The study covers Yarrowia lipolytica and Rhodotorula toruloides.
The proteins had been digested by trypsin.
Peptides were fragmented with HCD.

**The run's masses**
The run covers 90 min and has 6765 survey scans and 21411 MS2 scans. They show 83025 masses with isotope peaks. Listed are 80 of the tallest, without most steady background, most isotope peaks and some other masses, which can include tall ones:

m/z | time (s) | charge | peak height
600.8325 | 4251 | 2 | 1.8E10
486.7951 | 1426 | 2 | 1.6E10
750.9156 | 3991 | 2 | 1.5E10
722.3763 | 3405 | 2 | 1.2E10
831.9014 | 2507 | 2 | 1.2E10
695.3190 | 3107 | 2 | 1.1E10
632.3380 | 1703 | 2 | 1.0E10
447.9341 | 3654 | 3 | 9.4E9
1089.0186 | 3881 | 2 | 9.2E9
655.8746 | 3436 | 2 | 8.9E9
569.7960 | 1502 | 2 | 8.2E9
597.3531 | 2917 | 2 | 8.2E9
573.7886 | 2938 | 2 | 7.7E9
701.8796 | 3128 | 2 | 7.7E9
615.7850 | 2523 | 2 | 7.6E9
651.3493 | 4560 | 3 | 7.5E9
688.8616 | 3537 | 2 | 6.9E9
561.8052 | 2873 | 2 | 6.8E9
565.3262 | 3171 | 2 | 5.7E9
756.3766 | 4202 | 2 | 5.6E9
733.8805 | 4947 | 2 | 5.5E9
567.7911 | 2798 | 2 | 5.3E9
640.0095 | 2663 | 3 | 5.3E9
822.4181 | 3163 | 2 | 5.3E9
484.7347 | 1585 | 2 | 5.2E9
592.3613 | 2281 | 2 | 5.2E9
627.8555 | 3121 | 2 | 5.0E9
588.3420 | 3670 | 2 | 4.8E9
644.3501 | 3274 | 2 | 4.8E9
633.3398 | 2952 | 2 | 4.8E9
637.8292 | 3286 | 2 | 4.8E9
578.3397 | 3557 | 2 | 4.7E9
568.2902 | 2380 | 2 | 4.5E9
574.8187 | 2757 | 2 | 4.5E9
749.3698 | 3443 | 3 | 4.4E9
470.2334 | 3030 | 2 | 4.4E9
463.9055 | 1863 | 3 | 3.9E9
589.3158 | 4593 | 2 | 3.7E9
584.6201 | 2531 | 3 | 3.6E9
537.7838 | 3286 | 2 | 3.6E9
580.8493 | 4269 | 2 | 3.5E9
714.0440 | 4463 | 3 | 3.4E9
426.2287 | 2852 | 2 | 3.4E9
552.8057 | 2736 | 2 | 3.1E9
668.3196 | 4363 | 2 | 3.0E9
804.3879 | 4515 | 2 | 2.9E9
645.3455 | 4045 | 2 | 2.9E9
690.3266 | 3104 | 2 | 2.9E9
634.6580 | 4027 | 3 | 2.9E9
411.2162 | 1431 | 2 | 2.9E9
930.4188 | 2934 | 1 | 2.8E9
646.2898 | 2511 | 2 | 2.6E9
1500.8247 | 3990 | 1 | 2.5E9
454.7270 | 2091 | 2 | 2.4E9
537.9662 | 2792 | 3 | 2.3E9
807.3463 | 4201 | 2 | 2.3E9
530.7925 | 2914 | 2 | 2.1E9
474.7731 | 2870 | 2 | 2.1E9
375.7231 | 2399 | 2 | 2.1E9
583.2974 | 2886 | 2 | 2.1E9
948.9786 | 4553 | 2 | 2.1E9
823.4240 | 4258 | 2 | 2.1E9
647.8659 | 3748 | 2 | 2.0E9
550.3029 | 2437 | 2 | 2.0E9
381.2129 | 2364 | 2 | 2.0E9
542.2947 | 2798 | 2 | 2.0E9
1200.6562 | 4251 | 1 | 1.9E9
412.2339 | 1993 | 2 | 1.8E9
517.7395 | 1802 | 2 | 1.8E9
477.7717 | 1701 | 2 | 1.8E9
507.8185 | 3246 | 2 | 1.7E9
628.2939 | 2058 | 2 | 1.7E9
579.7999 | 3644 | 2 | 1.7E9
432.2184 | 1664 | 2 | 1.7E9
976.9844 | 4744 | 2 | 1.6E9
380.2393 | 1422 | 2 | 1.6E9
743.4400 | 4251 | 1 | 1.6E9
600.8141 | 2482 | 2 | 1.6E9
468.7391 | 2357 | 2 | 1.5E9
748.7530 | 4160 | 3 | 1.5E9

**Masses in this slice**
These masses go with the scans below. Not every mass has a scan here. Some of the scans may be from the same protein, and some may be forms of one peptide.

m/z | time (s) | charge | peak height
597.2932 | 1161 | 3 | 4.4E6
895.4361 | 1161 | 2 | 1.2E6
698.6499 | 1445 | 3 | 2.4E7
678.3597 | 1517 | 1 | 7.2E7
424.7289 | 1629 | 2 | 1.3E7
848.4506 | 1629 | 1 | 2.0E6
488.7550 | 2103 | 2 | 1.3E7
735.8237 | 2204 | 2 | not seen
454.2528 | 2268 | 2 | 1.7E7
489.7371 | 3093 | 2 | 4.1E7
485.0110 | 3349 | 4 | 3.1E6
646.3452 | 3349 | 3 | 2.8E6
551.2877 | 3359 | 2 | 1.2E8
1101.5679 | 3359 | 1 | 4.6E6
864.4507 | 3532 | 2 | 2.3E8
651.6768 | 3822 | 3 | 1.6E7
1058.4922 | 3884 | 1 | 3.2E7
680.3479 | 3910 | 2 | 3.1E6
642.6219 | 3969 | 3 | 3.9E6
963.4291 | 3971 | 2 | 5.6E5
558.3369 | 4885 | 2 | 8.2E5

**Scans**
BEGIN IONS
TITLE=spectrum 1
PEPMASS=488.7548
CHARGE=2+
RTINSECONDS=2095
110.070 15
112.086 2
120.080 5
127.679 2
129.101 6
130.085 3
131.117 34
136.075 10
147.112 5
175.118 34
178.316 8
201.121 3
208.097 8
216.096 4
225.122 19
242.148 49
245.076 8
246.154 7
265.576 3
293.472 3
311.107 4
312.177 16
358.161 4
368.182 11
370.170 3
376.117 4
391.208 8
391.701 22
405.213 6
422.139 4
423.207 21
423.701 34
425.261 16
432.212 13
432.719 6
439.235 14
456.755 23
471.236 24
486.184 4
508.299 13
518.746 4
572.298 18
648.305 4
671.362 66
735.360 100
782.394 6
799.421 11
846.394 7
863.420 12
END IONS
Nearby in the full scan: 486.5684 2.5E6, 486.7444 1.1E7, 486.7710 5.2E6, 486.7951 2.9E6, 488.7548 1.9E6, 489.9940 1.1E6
Putative peptide: LQYM[Oxidation]LHR, high
Protein: Elongation factor 3 (FGENESH: predicted gene_12.28, A0A0K3CMT4)
Fragment annotation: y1 (175.118), y2 (312.177), y3 (425.261), y4 (572.298), y5 (735.360), y5^2 (368.182), y6 (863.420), y6^2 (432.212), b2 (242.148), b3 (405.213), y4-CH4SO (508.299), y5-CH4SO (671.362), y6-CH4SO (799.421), y6-NH3 (846.394), y6-NH3^2 (423.701), b2-NH3 (225.122), b5-NH3 (648.305), precursor-CH4SO^2 (456.755), internal YM[Oxidation] (311.107), imm. H (110.070), imm. R-NH3 (112.086), imm. Y (136.075)

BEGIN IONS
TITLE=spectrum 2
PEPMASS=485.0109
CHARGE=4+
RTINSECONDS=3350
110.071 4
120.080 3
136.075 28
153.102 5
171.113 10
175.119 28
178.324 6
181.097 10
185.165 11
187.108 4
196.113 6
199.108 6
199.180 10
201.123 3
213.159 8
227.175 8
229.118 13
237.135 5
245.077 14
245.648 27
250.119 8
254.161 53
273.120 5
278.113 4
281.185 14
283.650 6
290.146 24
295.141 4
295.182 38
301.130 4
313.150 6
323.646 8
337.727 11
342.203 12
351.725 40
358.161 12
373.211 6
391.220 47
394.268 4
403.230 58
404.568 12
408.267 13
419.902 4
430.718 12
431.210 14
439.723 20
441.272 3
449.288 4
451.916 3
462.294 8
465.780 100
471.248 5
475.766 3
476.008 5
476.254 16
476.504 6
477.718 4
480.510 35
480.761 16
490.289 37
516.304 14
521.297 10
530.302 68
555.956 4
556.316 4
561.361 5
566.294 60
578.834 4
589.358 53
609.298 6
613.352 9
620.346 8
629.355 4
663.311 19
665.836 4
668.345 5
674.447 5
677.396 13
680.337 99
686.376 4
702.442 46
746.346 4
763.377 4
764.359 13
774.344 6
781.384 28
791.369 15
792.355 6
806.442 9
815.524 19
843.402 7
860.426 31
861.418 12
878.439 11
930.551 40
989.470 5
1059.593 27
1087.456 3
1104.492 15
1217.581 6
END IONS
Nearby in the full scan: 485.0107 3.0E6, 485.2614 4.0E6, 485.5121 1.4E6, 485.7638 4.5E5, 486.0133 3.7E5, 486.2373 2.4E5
Putative peptide: RPHVVILDEPTNYLDR, high
Protein: Elongation factor 3 (FGENESH: predicted gene_12.28, A0A0K3CMT4)
Fragment annotation: y1 (175.119), y2 (290.146), y3 (403.230), y4 (566.294), y4^2 (283.650), y5 (680.337), y6 (781.384), y7 (878.439), y7^2 (439.723), b2 (254.161), b3 (391.220), b3^2 (196.113), b4 (490.289), b4^2 (245.648), b5 (589.358), b5^2 (295.182), b6 (702.442), b6^2 (351.725), b7 (815.524), b7^2 (408.267), b8 (930.551), b8^2 (465.780), b9 (1059.593), b9^2 (530.302), b10^2 (578.834), b11^2 (629.355), b11^3 (419.902), b12^2 (686.376), y2-NH3 (273.120), y5-NH3 (663.311), y6-H2O (763.377), y6-NH3 (764.359), y7-H2O (860.426), y7-NH3 (861.418), y7-H2O^2 (430.718), y7-NH3^2 (431.210), y8-H2O (989.470), y9-H2O (1104.492), y10-H2O (1217.581), y10-H2O^2 (609.298), y11-H2O^2 (665.836), b2-NH3 (237.135), b3-H2O (373.211), b3-H2O^2 (187.108), b9-H2O^2 (521.297), b11-H2O^2 (620.346), a4 (462.294), a5 (561.361), a6 (674.447), precursor-H2O^4 (480.510), internal PT-CO (171.113), internal PT-H2O (181.097), internal VI-CO (185.165), internal PT (199.108), internal IL-CO (199.180), internal LD-CO (201.123), internal VI (213.159), internal IL (227.175), internal LD (229.118), internal DE (245.077), internal NY-CO (250.119), internal NY (278.113), internal PTN-H2O (295.141), internal PTN (313.150), internal ILD (342.203), internal LDE (358.161), internal VILD (441.272), internal HVVI (449.288), internal ILDE (471.248), imm. H (110.071), imm. Y (136.075), precursor-H2O^4 iso1 (480.761)

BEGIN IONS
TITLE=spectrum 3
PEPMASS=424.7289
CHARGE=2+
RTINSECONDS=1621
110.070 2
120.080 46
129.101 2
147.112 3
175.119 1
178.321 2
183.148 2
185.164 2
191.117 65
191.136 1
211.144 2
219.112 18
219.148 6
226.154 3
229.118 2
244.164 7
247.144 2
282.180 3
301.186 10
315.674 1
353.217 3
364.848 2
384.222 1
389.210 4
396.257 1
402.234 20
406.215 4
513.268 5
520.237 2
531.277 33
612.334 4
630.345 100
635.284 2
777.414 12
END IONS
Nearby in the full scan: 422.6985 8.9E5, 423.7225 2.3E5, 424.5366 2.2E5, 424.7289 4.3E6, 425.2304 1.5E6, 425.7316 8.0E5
Putative peptide: AFVETGPK, high
Protein: BY PROTMAP: gi|647402285|emb|CDR48567.1| RHTO0S18e02960g1_1 [Rhodosporidium toruloides] (FGENESH: predicted gene_4.17, A0A0K3CCW3)
Fragment annotation: y1 (147.112), y2 (244.164), y3 (301.186), y4 (402.234), y5 (531.277), y6 (630.345), y6^2 (315.674), y7 (777.414), y7^2 (389.210), b2 (219.112), y1-H2O (129.101), y2-H2O (226.154), y4-H2O (384.222), y5-H2O (513.268), y6-H2O (612.334), a2 (191.117), internal FV-CO (219.148), internal VE (229.118), internal FV (247.144), imm. F (120.080)

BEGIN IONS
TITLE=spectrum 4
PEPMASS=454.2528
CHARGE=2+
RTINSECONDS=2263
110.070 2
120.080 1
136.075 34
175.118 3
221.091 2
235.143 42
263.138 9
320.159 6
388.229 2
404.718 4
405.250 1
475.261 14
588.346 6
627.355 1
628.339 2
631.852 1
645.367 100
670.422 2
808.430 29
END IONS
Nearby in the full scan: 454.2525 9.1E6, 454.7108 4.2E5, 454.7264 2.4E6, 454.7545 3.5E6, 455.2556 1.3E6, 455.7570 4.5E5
Putative peptide: VYGLSNVR, high
Protein: BY PROTMAP: gi|647402285|emb|CDR48567.1| RHTO0S18e02960g1_1 [Rhodosporidium toruloides] (FGENESH: predicted gene_4.17, A0A0K3CCW3)
Fragment annotation: y1 (175.118), y3 (388.229), y4 (475.261), y5 (588.346), y6 (645.367), y7 (808.430), y7^2 (404.718), b2 (263.138), b3 (320.159), y6-H2O (627.355), y6-NH3 (628.339), a2 (235.143), internal YG (221.091), imm. Y (136.075)

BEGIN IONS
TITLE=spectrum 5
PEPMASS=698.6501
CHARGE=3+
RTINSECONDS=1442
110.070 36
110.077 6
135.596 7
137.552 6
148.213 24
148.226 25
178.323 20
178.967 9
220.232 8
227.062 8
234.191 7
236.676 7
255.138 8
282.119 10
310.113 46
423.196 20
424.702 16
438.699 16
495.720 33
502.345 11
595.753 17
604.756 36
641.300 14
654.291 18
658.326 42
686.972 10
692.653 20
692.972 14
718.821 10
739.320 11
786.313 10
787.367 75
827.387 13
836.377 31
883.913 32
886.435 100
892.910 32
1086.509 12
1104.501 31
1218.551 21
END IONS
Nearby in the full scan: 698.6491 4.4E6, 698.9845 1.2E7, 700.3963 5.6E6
Putative peptide: DGHLTASGHNW[Dioxidation]VEGQGSGPR, low
Protein: Elongation factor 3 (FGENESH: predicted gene_12.28, A0A0K3CMT4), if the peptide is right
Fragment annotation: y7 (658.326), y8 (787.367), y9 (886.435), y10 (1104.501), y11 (1218.551), y16^2 (836.377), y17^2 (892.910), b3 (310.113), b4 (423.196), b9^2 (438.699), b10^2 (495.720), b11^2 (604.756), b12^2 (654.291), b13^2 (718.821), y7-NH3 (641.300), y10-H2O (1086.509), y17-H2O^2 (883.913), b11-H2O^2 (595.753), a3 (282.119), precursor-H2O^3 (692.653), precursor-NH3^3 (692.972), imm. H (110.070)

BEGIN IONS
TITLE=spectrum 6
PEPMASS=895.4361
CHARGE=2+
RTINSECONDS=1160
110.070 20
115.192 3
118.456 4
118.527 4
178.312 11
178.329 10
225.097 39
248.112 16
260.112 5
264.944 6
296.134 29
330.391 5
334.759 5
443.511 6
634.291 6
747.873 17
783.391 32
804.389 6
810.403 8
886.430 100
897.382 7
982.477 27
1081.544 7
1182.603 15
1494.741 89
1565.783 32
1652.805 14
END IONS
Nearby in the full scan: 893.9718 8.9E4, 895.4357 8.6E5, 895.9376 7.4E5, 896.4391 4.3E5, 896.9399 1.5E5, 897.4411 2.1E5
Putative peptide: HSAPSQTVTASTSTASTR, fairly high
Protein: Ribosomal RNA-processing protein 8 (FGENESH: predicted gene_6.414, A0A0K3CK78)
Fragment annotation: y8 (810.403), y10 (982.477), y11 (1081.544), y12 (1182.603), y15 (1494.741), y15^2 (747.873), y16 (1565.783), y16^2 (783.391), y17 (1652.805), b2 (225.097), b3 (296.134), precursor-H2O^2 (886.430), imm. H (110.070)

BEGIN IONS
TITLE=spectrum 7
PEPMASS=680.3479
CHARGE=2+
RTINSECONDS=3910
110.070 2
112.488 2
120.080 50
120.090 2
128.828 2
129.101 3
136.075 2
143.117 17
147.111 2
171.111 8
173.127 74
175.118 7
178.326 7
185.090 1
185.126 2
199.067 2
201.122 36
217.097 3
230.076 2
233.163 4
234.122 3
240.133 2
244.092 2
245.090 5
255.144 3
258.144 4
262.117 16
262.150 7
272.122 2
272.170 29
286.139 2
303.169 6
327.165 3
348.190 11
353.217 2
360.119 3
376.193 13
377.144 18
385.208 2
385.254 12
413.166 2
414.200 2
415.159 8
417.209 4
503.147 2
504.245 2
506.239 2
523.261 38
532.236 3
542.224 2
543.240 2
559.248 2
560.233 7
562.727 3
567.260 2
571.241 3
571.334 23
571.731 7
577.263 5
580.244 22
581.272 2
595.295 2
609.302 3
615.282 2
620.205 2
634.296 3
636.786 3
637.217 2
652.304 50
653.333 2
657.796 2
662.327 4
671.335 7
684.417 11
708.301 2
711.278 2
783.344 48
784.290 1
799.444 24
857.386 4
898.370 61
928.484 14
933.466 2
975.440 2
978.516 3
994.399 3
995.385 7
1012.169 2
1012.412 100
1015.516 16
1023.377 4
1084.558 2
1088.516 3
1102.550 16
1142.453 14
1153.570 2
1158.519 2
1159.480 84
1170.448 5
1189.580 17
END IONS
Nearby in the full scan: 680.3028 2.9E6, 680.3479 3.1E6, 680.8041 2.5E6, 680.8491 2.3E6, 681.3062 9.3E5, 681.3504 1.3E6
Putative peptide: GLSSSEN[Deamidated]IWLPR, high
Protein: Elongation factor 3 (FGENESH: predicted gene_12.28, A0A0K3CMT4)
Fragment annotation: y1 (175.118), y2 (272.170), y3 (385.254), y4 (571.334), y5 (684.417), y6 (799.444), y7 (928.484), y8 (1015.516), y9 (1102.550), y10 (1189.580), y10^2 (595.295), b2 (171.111), b3 (258.144), b9 (975.440), b10 (1088.516), y2-NH3 (255.144), b3-H2O (240.133), b4-H2O (327.165), b5-H2O (414.200), b6-H2O (543.240), a2 (143.117), precursor-H2O^2 (671.335)

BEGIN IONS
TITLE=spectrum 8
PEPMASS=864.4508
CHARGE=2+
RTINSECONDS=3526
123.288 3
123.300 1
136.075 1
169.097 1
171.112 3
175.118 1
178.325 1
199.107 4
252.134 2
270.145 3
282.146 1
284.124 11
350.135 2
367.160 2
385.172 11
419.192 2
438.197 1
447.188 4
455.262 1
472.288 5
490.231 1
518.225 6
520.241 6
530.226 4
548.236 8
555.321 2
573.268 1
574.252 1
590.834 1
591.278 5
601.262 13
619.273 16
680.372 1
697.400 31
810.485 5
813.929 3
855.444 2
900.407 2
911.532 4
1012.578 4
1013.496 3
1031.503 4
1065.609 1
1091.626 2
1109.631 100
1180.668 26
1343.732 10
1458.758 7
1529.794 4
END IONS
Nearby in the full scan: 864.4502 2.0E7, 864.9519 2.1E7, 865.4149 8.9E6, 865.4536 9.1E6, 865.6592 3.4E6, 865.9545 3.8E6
Putative peptide: TPADYAPTTIPQPSLR, high
Protein: BY PROTMAP: gi|647402285|emb|CDR48567.1| RHTO0S18e02960g1_1 [Rhodosporidium toruloides] (FGENESH: predicted gene_4.17, A0A0K3CCW3)
Fragment annotation: y1 (175.118), y4 (472.288), y6 (697.400), y7 (810.485), y8 (911.532), y9 (1012.578), y10 (1109.631), y10^2 (555.321), y11 (1180.668), y11^2 (590.834), y12 (1343.732), y13 (1458.758), y14 (1529.794), y15^2 (813.929), b2 (199.107), b3 (270.145), b4 (385.172), b5 (548.236), b6 (619.273), b10 (1031.503), y4-NH3 (455.262), y6-NH3 (680.372), y10-H2O (1091.626), b3-H2O (252.134), b4-H2O (367.160), b5-H2O (530.226), b6-H2O (601.262), b9-H2O (900.407), b10-H2O (1013.496), a2 (171.112), a5 (520.241), a6 (591.278), precursor-H2O^2 (855.444), internal PA (169.097), internal PAD (284.124), internal ADY (350.135), internal PADY (447.188), internal PADYA (518.225), imm. Y (136.075)

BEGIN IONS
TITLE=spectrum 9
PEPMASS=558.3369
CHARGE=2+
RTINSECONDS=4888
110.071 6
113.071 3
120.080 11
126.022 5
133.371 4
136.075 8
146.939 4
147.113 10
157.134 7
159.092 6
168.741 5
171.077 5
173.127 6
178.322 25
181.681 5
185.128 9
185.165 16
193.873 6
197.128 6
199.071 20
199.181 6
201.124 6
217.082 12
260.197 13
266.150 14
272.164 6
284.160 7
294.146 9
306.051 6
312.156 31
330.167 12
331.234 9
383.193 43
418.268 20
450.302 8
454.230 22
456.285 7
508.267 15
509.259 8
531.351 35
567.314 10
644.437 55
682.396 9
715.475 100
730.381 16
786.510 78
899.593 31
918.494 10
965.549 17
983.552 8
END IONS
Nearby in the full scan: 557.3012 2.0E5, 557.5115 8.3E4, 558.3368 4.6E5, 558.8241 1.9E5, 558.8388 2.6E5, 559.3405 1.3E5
Putative peptide: ESLAALISALK, high
Protein: Elongation factor 3 (FGENESH: predicted gene_12.28, A0A0K3CMT4)
Fragment annotation: y1 (147.113), y2 (260.197), y3 (331.234), y4 (418.268), y5 (531.351), y6 (644.437), y7 (715.475), y8 (786.510), y9 (899.593), y9^2 (450.302), b2 (217.082), b3 (330.167), b2-H2O (199.071), b3-H2O (312.156), b4-H2O (383.193), b5-H2O (454.230), b6-H2O (567.314), internal LA-CO (157.134), internal SL-CO (173.127), internal LA (185.128), internal SL (201.124)

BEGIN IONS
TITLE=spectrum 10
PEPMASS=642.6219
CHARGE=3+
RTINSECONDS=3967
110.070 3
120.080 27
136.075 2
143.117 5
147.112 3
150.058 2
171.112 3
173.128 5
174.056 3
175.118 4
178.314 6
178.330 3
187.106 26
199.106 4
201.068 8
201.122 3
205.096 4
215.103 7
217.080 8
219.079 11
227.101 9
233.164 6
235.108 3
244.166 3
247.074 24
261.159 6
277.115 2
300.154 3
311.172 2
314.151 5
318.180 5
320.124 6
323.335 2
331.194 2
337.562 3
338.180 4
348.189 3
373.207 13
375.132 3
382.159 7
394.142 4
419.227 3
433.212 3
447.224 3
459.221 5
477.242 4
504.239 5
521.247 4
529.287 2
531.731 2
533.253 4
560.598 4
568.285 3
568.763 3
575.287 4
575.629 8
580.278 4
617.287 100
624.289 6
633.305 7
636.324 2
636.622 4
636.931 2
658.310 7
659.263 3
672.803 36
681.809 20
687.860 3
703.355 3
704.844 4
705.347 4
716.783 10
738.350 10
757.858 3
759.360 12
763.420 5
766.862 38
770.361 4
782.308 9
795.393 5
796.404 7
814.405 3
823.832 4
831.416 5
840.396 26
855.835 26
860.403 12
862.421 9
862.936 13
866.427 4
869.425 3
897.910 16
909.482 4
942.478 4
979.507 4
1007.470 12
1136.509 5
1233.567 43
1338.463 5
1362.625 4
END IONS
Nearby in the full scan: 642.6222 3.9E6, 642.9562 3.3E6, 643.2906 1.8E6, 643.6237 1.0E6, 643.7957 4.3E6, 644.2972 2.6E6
Putative peptide: MDFGLEPEFTTHNTMR, high
Protein: Elongation factor 3 (FGENESH: predicted gene_12.28, A0A0K3CMT4)
Fragment annotation: y1 (175.118), y4 (521.247), y5 (658.310), y6 (759.360), y7 (860.403), y8 (1007.470), y8^2 (504.239), y9 (1136.509), y9^2 (568.763), y10 (1233.567), y10^2 (617.287), y11^2 (681.809), y12^2 (738.350), y13^2 (766.862), y14^2 (840.396), y14^3 (560.598), y15^2 (897.910), b2 (247.074), b3 (394.142), y11-H2O^2 (672.803), y13-H2O^2 (757.858), a2 (219.079), precursor-H2O^3 (636.622), internal GL-CO (143.117), internal GL (171.112), internal EP-CO (199.106), internal FG (205.096), internal EP (227.101), internal GLE (300.154), internal FGL (318.180), internal DFG (320.124), internal FGLE (447.224), imm. H (110.070), imm. F (120.080)

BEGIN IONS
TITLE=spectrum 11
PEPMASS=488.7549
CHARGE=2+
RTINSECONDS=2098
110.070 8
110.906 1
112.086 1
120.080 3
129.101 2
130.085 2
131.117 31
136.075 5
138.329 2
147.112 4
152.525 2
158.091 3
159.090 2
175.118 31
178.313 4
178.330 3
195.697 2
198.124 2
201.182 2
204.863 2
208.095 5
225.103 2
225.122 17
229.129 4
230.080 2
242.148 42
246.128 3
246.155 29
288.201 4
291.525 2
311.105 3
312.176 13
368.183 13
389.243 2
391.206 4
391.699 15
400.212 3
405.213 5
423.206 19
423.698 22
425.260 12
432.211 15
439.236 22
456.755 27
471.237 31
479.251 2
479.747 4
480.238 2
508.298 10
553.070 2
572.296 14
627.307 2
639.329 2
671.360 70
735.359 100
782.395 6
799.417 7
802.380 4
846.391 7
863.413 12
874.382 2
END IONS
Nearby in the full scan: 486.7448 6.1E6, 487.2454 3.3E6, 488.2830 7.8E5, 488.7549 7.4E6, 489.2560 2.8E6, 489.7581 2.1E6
Same precursor as scan 1 and at about the same time. The peaks in common include scan 1's y1, y2, y3, y4, y5, y5^2, y6 and y6^2.
Putative peptide: LQYM[Oxidation]LHR, high
Protein: Elongation factor 3 (FGENESH: predicted gene_12.28, A0A0K3CMT4)
Fragment annotation: y1 (175.118), y2 (312.176), y3 (425.260), y4 (572.296), y5 (735.359), y5^2 (368.183), y6 (863.413), y6^2 (432.211), b2 (242.148), b3 (405.213), b6 (802.380), y1-NH3 (158.091), y4-CH4SO (508.298), y5-CH4SO (671.360), y6-CH4SO (799.417), y6-NH3 (846.391), y6-CH4SO^2 (400.212), y6-NH3^2 (423.698), b2-NH3 (225.122), precursor-CH4SO^2 (456.755), precursor-H2O^2 (479.747), precursor-NH3^2 (480.238), internal YM[Oxidation] (311.105), imm. H (110.070), imm. R-NH3 (112.086), imm. Y (136.075)

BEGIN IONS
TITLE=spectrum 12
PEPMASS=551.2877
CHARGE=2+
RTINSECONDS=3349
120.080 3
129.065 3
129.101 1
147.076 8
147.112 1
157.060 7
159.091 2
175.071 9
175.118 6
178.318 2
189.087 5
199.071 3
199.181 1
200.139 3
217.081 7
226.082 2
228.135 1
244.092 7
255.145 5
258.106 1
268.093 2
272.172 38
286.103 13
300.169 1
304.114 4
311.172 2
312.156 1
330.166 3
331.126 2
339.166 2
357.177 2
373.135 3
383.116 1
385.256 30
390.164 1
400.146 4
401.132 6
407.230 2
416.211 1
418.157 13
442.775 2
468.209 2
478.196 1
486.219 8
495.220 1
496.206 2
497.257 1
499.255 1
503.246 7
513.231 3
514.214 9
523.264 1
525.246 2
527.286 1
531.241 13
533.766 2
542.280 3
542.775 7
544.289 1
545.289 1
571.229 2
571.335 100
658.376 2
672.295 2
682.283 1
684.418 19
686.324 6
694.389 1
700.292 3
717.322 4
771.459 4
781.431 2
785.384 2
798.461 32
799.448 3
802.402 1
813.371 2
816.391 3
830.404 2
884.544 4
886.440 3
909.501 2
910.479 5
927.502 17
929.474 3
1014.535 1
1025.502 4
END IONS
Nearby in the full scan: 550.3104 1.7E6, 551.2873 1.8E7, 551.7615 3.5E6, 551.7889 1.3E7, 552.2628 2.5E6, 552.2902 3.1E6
Against scan 7, this peptide measures about 258.12 Da lighter. Recurring here: scan 7's y1, y2, y3, y4 and y5. Shifted by that mass: scan 7's b9 to 717.322 (b6 here), b10 to 830.404 (b7 here).
Putative peptide: SSENIWLPR, high
Protein: Elongation factor 3 (FGENESH: predicted gene_12.28, A0A0K3CMT4)
Fragment annotation: y1 (175.118), y2 (272.172), y3 (385.256), y4 (571.335), y5 (684.418), y6 (798.461), y7 (927.502), y8 (1014.535), b2 (175.071), b3 (304.114), b4 (418.157), b5 (531.241), b6 (717.322), b7 (830.404), y2-NH3 (255.145), y6-NH3 (781.431), y7-H2O (909.501), y7-NH3 (910.479), y8-NH3^2 (499.255), b2-H2O (157.060), b3-H2O (286.103), b4-H2O (400.146), b4-NH3 (401.132), b5-H2O (513.231), b5-NH3 (514.214), b6-NH3 (700.292), b7-NH3 (813.371), a2 (147.076), a4 (390.164), a5 (503.246), precursor-H2O^2 (542.280), precursor-NH3^2 (542.775), internal SE-CO (189.087), internal SE-H2O (199.071), internal NI-CO (200.139), internal SE (217.081), internal EN-H2O (226.082), internal NI (228.135), internal EN (244.092), internal IW (300.169), internal SEN (331.126), internal ENI-H2O (339.166), internal ENI (357.177), imm. W (159.091)

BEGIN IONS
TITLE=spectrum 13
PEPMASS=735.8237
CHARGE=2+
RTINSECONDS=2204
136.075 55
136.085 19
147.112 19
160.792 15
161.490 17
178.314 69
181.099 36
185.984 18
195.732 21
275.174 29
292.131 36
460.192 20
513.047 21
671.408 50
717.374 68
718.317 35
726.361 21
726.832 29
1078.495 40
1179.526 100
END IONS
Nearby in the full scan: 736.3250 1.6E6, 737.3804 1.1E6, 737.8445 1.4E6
Putative peptide: YQTGEDLEEMQK, fairly high
Protein: Elongation factor 3 (FGENESH: predicted gene_12.28, A0A0K3CMT4)
Fragment annotation: y1 (147.112), y2 (275.174), y10 (1179.526), b2 (292.131), precursor-H2O^2 (726.832), imm. Y (136.075)

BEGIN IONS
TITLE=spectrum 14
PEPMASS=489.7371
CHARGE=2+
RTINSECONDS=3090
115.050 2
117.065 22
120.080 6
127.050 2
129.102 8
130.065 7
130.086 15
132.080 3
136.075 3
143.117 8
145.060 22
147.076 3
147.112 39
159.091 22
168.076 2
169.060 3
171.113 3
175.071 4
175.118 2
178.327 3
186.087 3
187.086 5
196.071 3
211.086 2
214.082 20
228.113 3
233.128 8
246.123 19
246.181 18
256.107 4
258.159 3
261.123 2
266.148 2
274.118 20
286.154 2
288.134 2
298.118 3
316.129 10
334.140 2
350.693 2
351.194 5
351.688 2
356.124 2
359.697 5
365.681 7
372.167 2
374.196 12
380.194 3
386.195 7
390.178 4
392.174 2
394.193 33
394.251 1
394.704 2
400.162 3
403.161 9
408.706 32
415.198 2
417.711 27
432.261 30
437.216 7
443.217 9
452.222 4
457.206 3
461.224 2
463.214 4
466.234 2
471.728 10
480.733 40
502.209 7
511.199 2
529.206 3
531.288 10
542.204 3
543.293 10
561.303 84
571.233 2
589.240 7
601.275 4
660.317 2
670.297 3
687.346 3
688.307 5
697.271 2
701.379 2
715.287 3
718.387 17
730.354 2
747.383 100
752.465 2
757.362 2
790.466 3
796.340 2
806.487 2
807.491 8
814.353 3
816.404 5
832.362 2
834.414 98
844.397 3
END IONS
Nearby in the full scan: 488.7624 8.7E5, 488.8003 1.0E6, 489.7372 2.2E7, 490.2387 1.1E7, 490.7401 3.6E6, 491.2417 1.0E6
Putative peptide: GSSWEWVK, high
Protein: BY PROTMAP: gi|647402285|emb|CDR48567.1| RHTO0S18e02960g1_1 [Rhodosporidium toruloides] (FGENESH: predicted gene_4.17, A0A0K3CCW3)
Fragment annotation: y1 (147.112), y2 (246.181), y3 (432.261), y4 (561.303), y5 (747.383), y5^2 (374.196), y6 (834.414), y6^2 (417.711), y7^2 (461.224), b2 (145.060), b7 (832.362), y1-H2O (129.102), y1-NH3 (130.086), y4-H2O (543.293), y5-NH3 (730.354), y5-NH3^2 (365.681), y6-H2O (816.404), y6-H2O^2 (408.706), y7-H2O^2 (452.222), b2-H2O (127.050), b3-H2O (214.082), b4-H2O (400.162), b5-H2O (529.206), b6-H2O (715.287), b7-H2O (814.353), a2 (117.065), precursor-H2O^2 (480.733), internal SS-CO (147.076), internal SS (175.071), internal SW-CO (246.123), internal SW-H2O (256.107), internal WV-CO (258.159), internal SW (274.118), internal WV (286.154), internal WE-CO (288.134), internal WE-H2O (298.118), internal WE (316.129), internal SWE (403.161), internal EWV (415.198), internal WEW (502.209), internal SWEW (589.240), internal WEWV (601.275), imm. W (159.091)

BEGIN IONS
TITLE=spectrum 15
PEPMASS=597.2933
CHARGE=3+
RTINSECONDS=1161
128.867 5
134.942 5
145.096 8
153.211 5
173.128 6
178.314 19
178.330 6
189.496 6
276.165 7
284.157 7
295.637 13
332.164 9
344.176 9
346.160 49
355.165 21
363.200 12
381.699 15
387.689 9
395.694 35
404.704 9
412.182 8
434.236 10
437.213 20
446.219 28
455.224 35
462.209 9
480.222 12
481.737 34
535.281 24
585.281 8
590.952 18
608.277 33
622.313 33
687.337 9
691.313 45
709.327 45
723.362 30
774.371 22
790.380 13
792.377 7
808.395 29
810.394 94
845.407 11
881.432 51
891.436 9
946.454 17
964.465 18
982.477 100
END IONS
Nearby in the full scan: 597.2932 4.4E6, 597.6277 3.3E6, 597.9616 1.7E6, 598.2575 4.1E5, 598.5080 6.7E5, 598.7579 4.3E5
Putative peptide: HSAPSQTVTASTSTASTR, high
Protein: Ribosomal RNA-processing protein 8 (FGENESH: predicted gene_6.414, A0A0K3CK78)
Fragment annotation: y2 (276.165), y3 (363.200), y4 (434.236), y5 (535.281), y6 (622.313), y7 (723.362), y8 (810.394), y9 (881.432), y10 (982.477), b5 (480.222), b6 (608.277), b7 (709.327), b7^2 (355.165), b8 (808.395), b8^2 (404.704), b9^2 (455.224), y8-H2O (792.377), y10-H2O (964.465), b5-H2O (462.209), b6-H2O^2 (295.637), b7-H2O (691.313), b7-H2O^2 (346.160), b8-H2O (790.380), b8-H2O^2 (395.694), b9-H2O (891.436), b9-H2O^2 (446.219), b10-H2O^2 (481.737)

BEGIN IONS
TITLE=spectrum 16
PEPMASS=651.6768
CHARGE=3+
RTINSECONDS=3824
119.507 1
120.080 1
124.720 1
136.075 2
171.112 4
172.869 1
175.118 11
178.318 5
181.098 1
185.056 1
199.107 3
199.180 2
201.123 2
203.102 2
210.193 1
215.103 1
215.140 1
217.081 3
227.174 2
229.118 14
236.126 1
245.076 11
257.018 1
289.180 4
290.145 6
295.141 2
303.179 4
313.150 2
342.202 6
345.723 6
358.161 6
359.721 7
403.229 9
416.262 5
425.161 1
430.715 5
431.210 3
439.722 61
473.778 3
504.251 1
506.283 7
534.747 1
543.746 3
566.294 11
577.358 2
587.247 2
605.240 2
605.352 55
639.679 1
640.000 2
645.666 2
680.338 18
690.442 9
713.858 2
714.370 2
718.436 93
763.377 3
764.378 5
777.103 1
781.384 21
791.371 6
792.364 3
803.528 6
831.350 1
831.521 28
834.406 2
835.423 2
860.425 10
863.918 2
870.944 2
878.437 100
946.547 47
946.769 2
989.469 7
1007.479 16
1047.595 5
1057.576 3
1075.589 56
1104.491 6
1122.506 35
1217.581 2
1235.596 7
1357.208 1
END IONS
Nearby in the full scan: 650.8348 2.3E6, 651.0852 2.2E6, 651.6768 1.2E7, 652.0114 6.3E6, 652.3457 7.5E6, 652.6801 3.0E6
Compared with scan 2, the neutral mass is about 15.99 Da heavier. Recurring here: that scan's y1, y2, y3, y4, y5, y6, y7 and y7^2. Shifted by that mass, divided by the ion's charge: scan 2's b4 to 506.283, b5 to 605.352, b5^2 to 303.179, b6 to 718.436, b6^2 to 359.721.
Putative peptide: RPH[Oxidation]VVILDEPTNYLDR, medium; else RP[Oxidation]HVVILDEPTNYLDR, very low
Same sequence; the site is what is uncertain.
Protein: Elongation factor 3 (FGENESH: predicted gene_12.28, A0A0K3CMT4), if the peptide is right
Fragment annotation, taking the likeliest candidate: y1 (175.118), y2 (290.145), y3 (403.229), y4 (566.294), y5 (680.338), y6 (781.384), y7 (878.437), y7^2 (439.722), y8 (1007.479), y9 (1122.506), y10 (1235.596), b4 (506.283), b5 (605.352), b5^2 (303.179), b6 (718.436), b6^2 (359.721), b7 (831.521), b7^2 (416.262), b8 (946.547), b8^2 (473.778), b9 (1075.589), y6-H2O (763.377), y7-H2O (860.425), y7-H2O^2 (430.715), y7-NH3^2 (431.210), y8-H2O (989.469), y9-H2O (1104.491), y10-H2O (1217.581), b9-H2O (1057.576), a5 (577.358), a6 (690.442), a7 (803.528), a9 (1047.595), internal PT-CO (171.112), internal PT-H2O (181.098), internal PT (199.107), internal IL-CO (199.180), internal LD-CO (201.123), internal DE-CO (217.081), internal IL (227.174), internal LD (229.118), internal DE (245.076), internal PTN-H2O (295.141), internal PTN (313.150), internal ILD (342.202), internal LDE (358.161), imm. Y (136.075)

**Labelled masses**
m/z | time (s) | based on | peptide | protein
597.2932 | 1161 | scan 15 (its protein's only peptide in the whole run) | HSAPSQTVTASTSTASTR | Ribosomal RNA-processing protein 8 (A0A0K3CK78) (rests on one peptide)
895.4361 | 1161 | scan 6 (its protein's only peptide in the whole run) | HSAPSQTVTASTSTASTR | Ribosomal RNA-processing protein 8 (A0A0K3CK78) (rests on one peptide)
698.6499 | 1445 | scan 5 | DGHLTASGHNW[Dioxidation]VEGQGSGPR (only a guess) | Elongation factor 3 (A0A0K3CMT4), if the peptide is right
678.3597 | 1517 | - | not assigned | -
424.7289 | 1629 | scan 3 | AFVETGPK | BY PROTMAP: gi|647402285|emb|CDR48567.1| RHTO0S18e02960g1_1 [Rhodosporidium toruloides] (A0A0K3CCW3)
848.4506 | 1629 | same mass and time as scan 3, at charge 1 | AFVETGPK | BY PROTMAP: gi|647402285|emb|CDR48567.1| RHTO0S18e02960g1_1 [Rhodosporidium toruloides] (A0A0K3CCW3)
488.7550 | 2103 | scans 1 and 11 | LQYM[Oxidation]LHR | Elongation factor 3 (A0A0K3CMT4)
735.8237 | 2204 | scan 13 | YQTGEDLEEMQK | Elongation factor 3 (A0A0K3CMT4)
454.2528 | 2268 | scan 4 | VYGLSNVR | BY PROTMAP: gi|647402285|emb|CDR48567.1| RHTO0S18e02960g1_1 [Rhodosporidium toruloides] (A0A0K3CCW3)
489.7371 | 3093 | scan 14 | GSSWEWVK | BY PROTMAP: gi|647402285|emb|CDR48567.1| RHTO0S18e02960g1_1 [Rhodosporidium toruloides] (A0A0K3CCW3)
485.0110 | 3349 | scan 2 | RPHVVILDEPTNYLDR | Elongation factor 3 (A0A0K3CMT4)
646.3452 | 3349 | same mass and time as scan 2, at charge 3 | RPHVVILDEPTNYLDR | Elongation factor 3 (A0A0K3CMT4)
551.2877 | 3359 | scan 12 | SSENIWLPR | Elongation factor 3 (A0A0K3CMT4)
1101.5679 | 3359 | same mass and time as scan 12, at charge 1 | SSENIWLPR | Elongation factor 3 (A0A0K3CMT4)
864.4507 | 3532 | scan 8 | TPADYAPTTIPQPSLR | BY PROTMAP: gi|647402285|emb|CDR48567.1| RHTO0S18e02960g1_1 [Rhodosporidium toruloides] (A0A0K3CCW3)
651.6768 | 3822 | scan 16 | RPH[Oxidation]VVILDEPTNYLDR (uncertain) | Elongation factor 3 (A0A0K3CMT4), if the peptide is right
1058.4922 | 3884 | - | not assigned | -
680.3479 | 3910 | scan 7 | GLSSSEN[Deamidated]IWLPR | Elongation factor 3 (A0A0K3CMT4)
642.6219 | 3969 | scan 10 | MDFGLEPEFTTHNTMR | Elongation factor 3 (A0A0K3CMT4)
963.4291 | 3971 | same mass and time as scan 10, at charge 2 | MDFGLEPEFTTHNTMR | Elongation factor 3 (A0A0K3CMT4)
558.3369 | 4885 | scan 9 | ESLAALISALK | Elongation factor 3 (A0A0K3CMT4)

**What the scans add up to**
- Scans 1, 2, 7, 9, 10, 11, 12 and 13: 7 peptides of Elongation factor 3 (FGENESH: predicted gene_12.28, A0A0K3CMT4). These scans cover residues 793-811, 860-871, 910-925 and 944-970 of its 1073 residues. Scans 5 and 16 may belong here too.
- Scans 3, 4, 8 and 14: 4 peptides of BY PROTMAP: gi|647402285|emb|CDR48567.1| RHTO0S18e02960g1_1 [Rhodosporidium toruloides] (FGENESH: predicted gene_4.17, A0A0K3CCW3). These scans cover residues 110-125, 217-224, 374-381 and 581-588 of its 630 residues.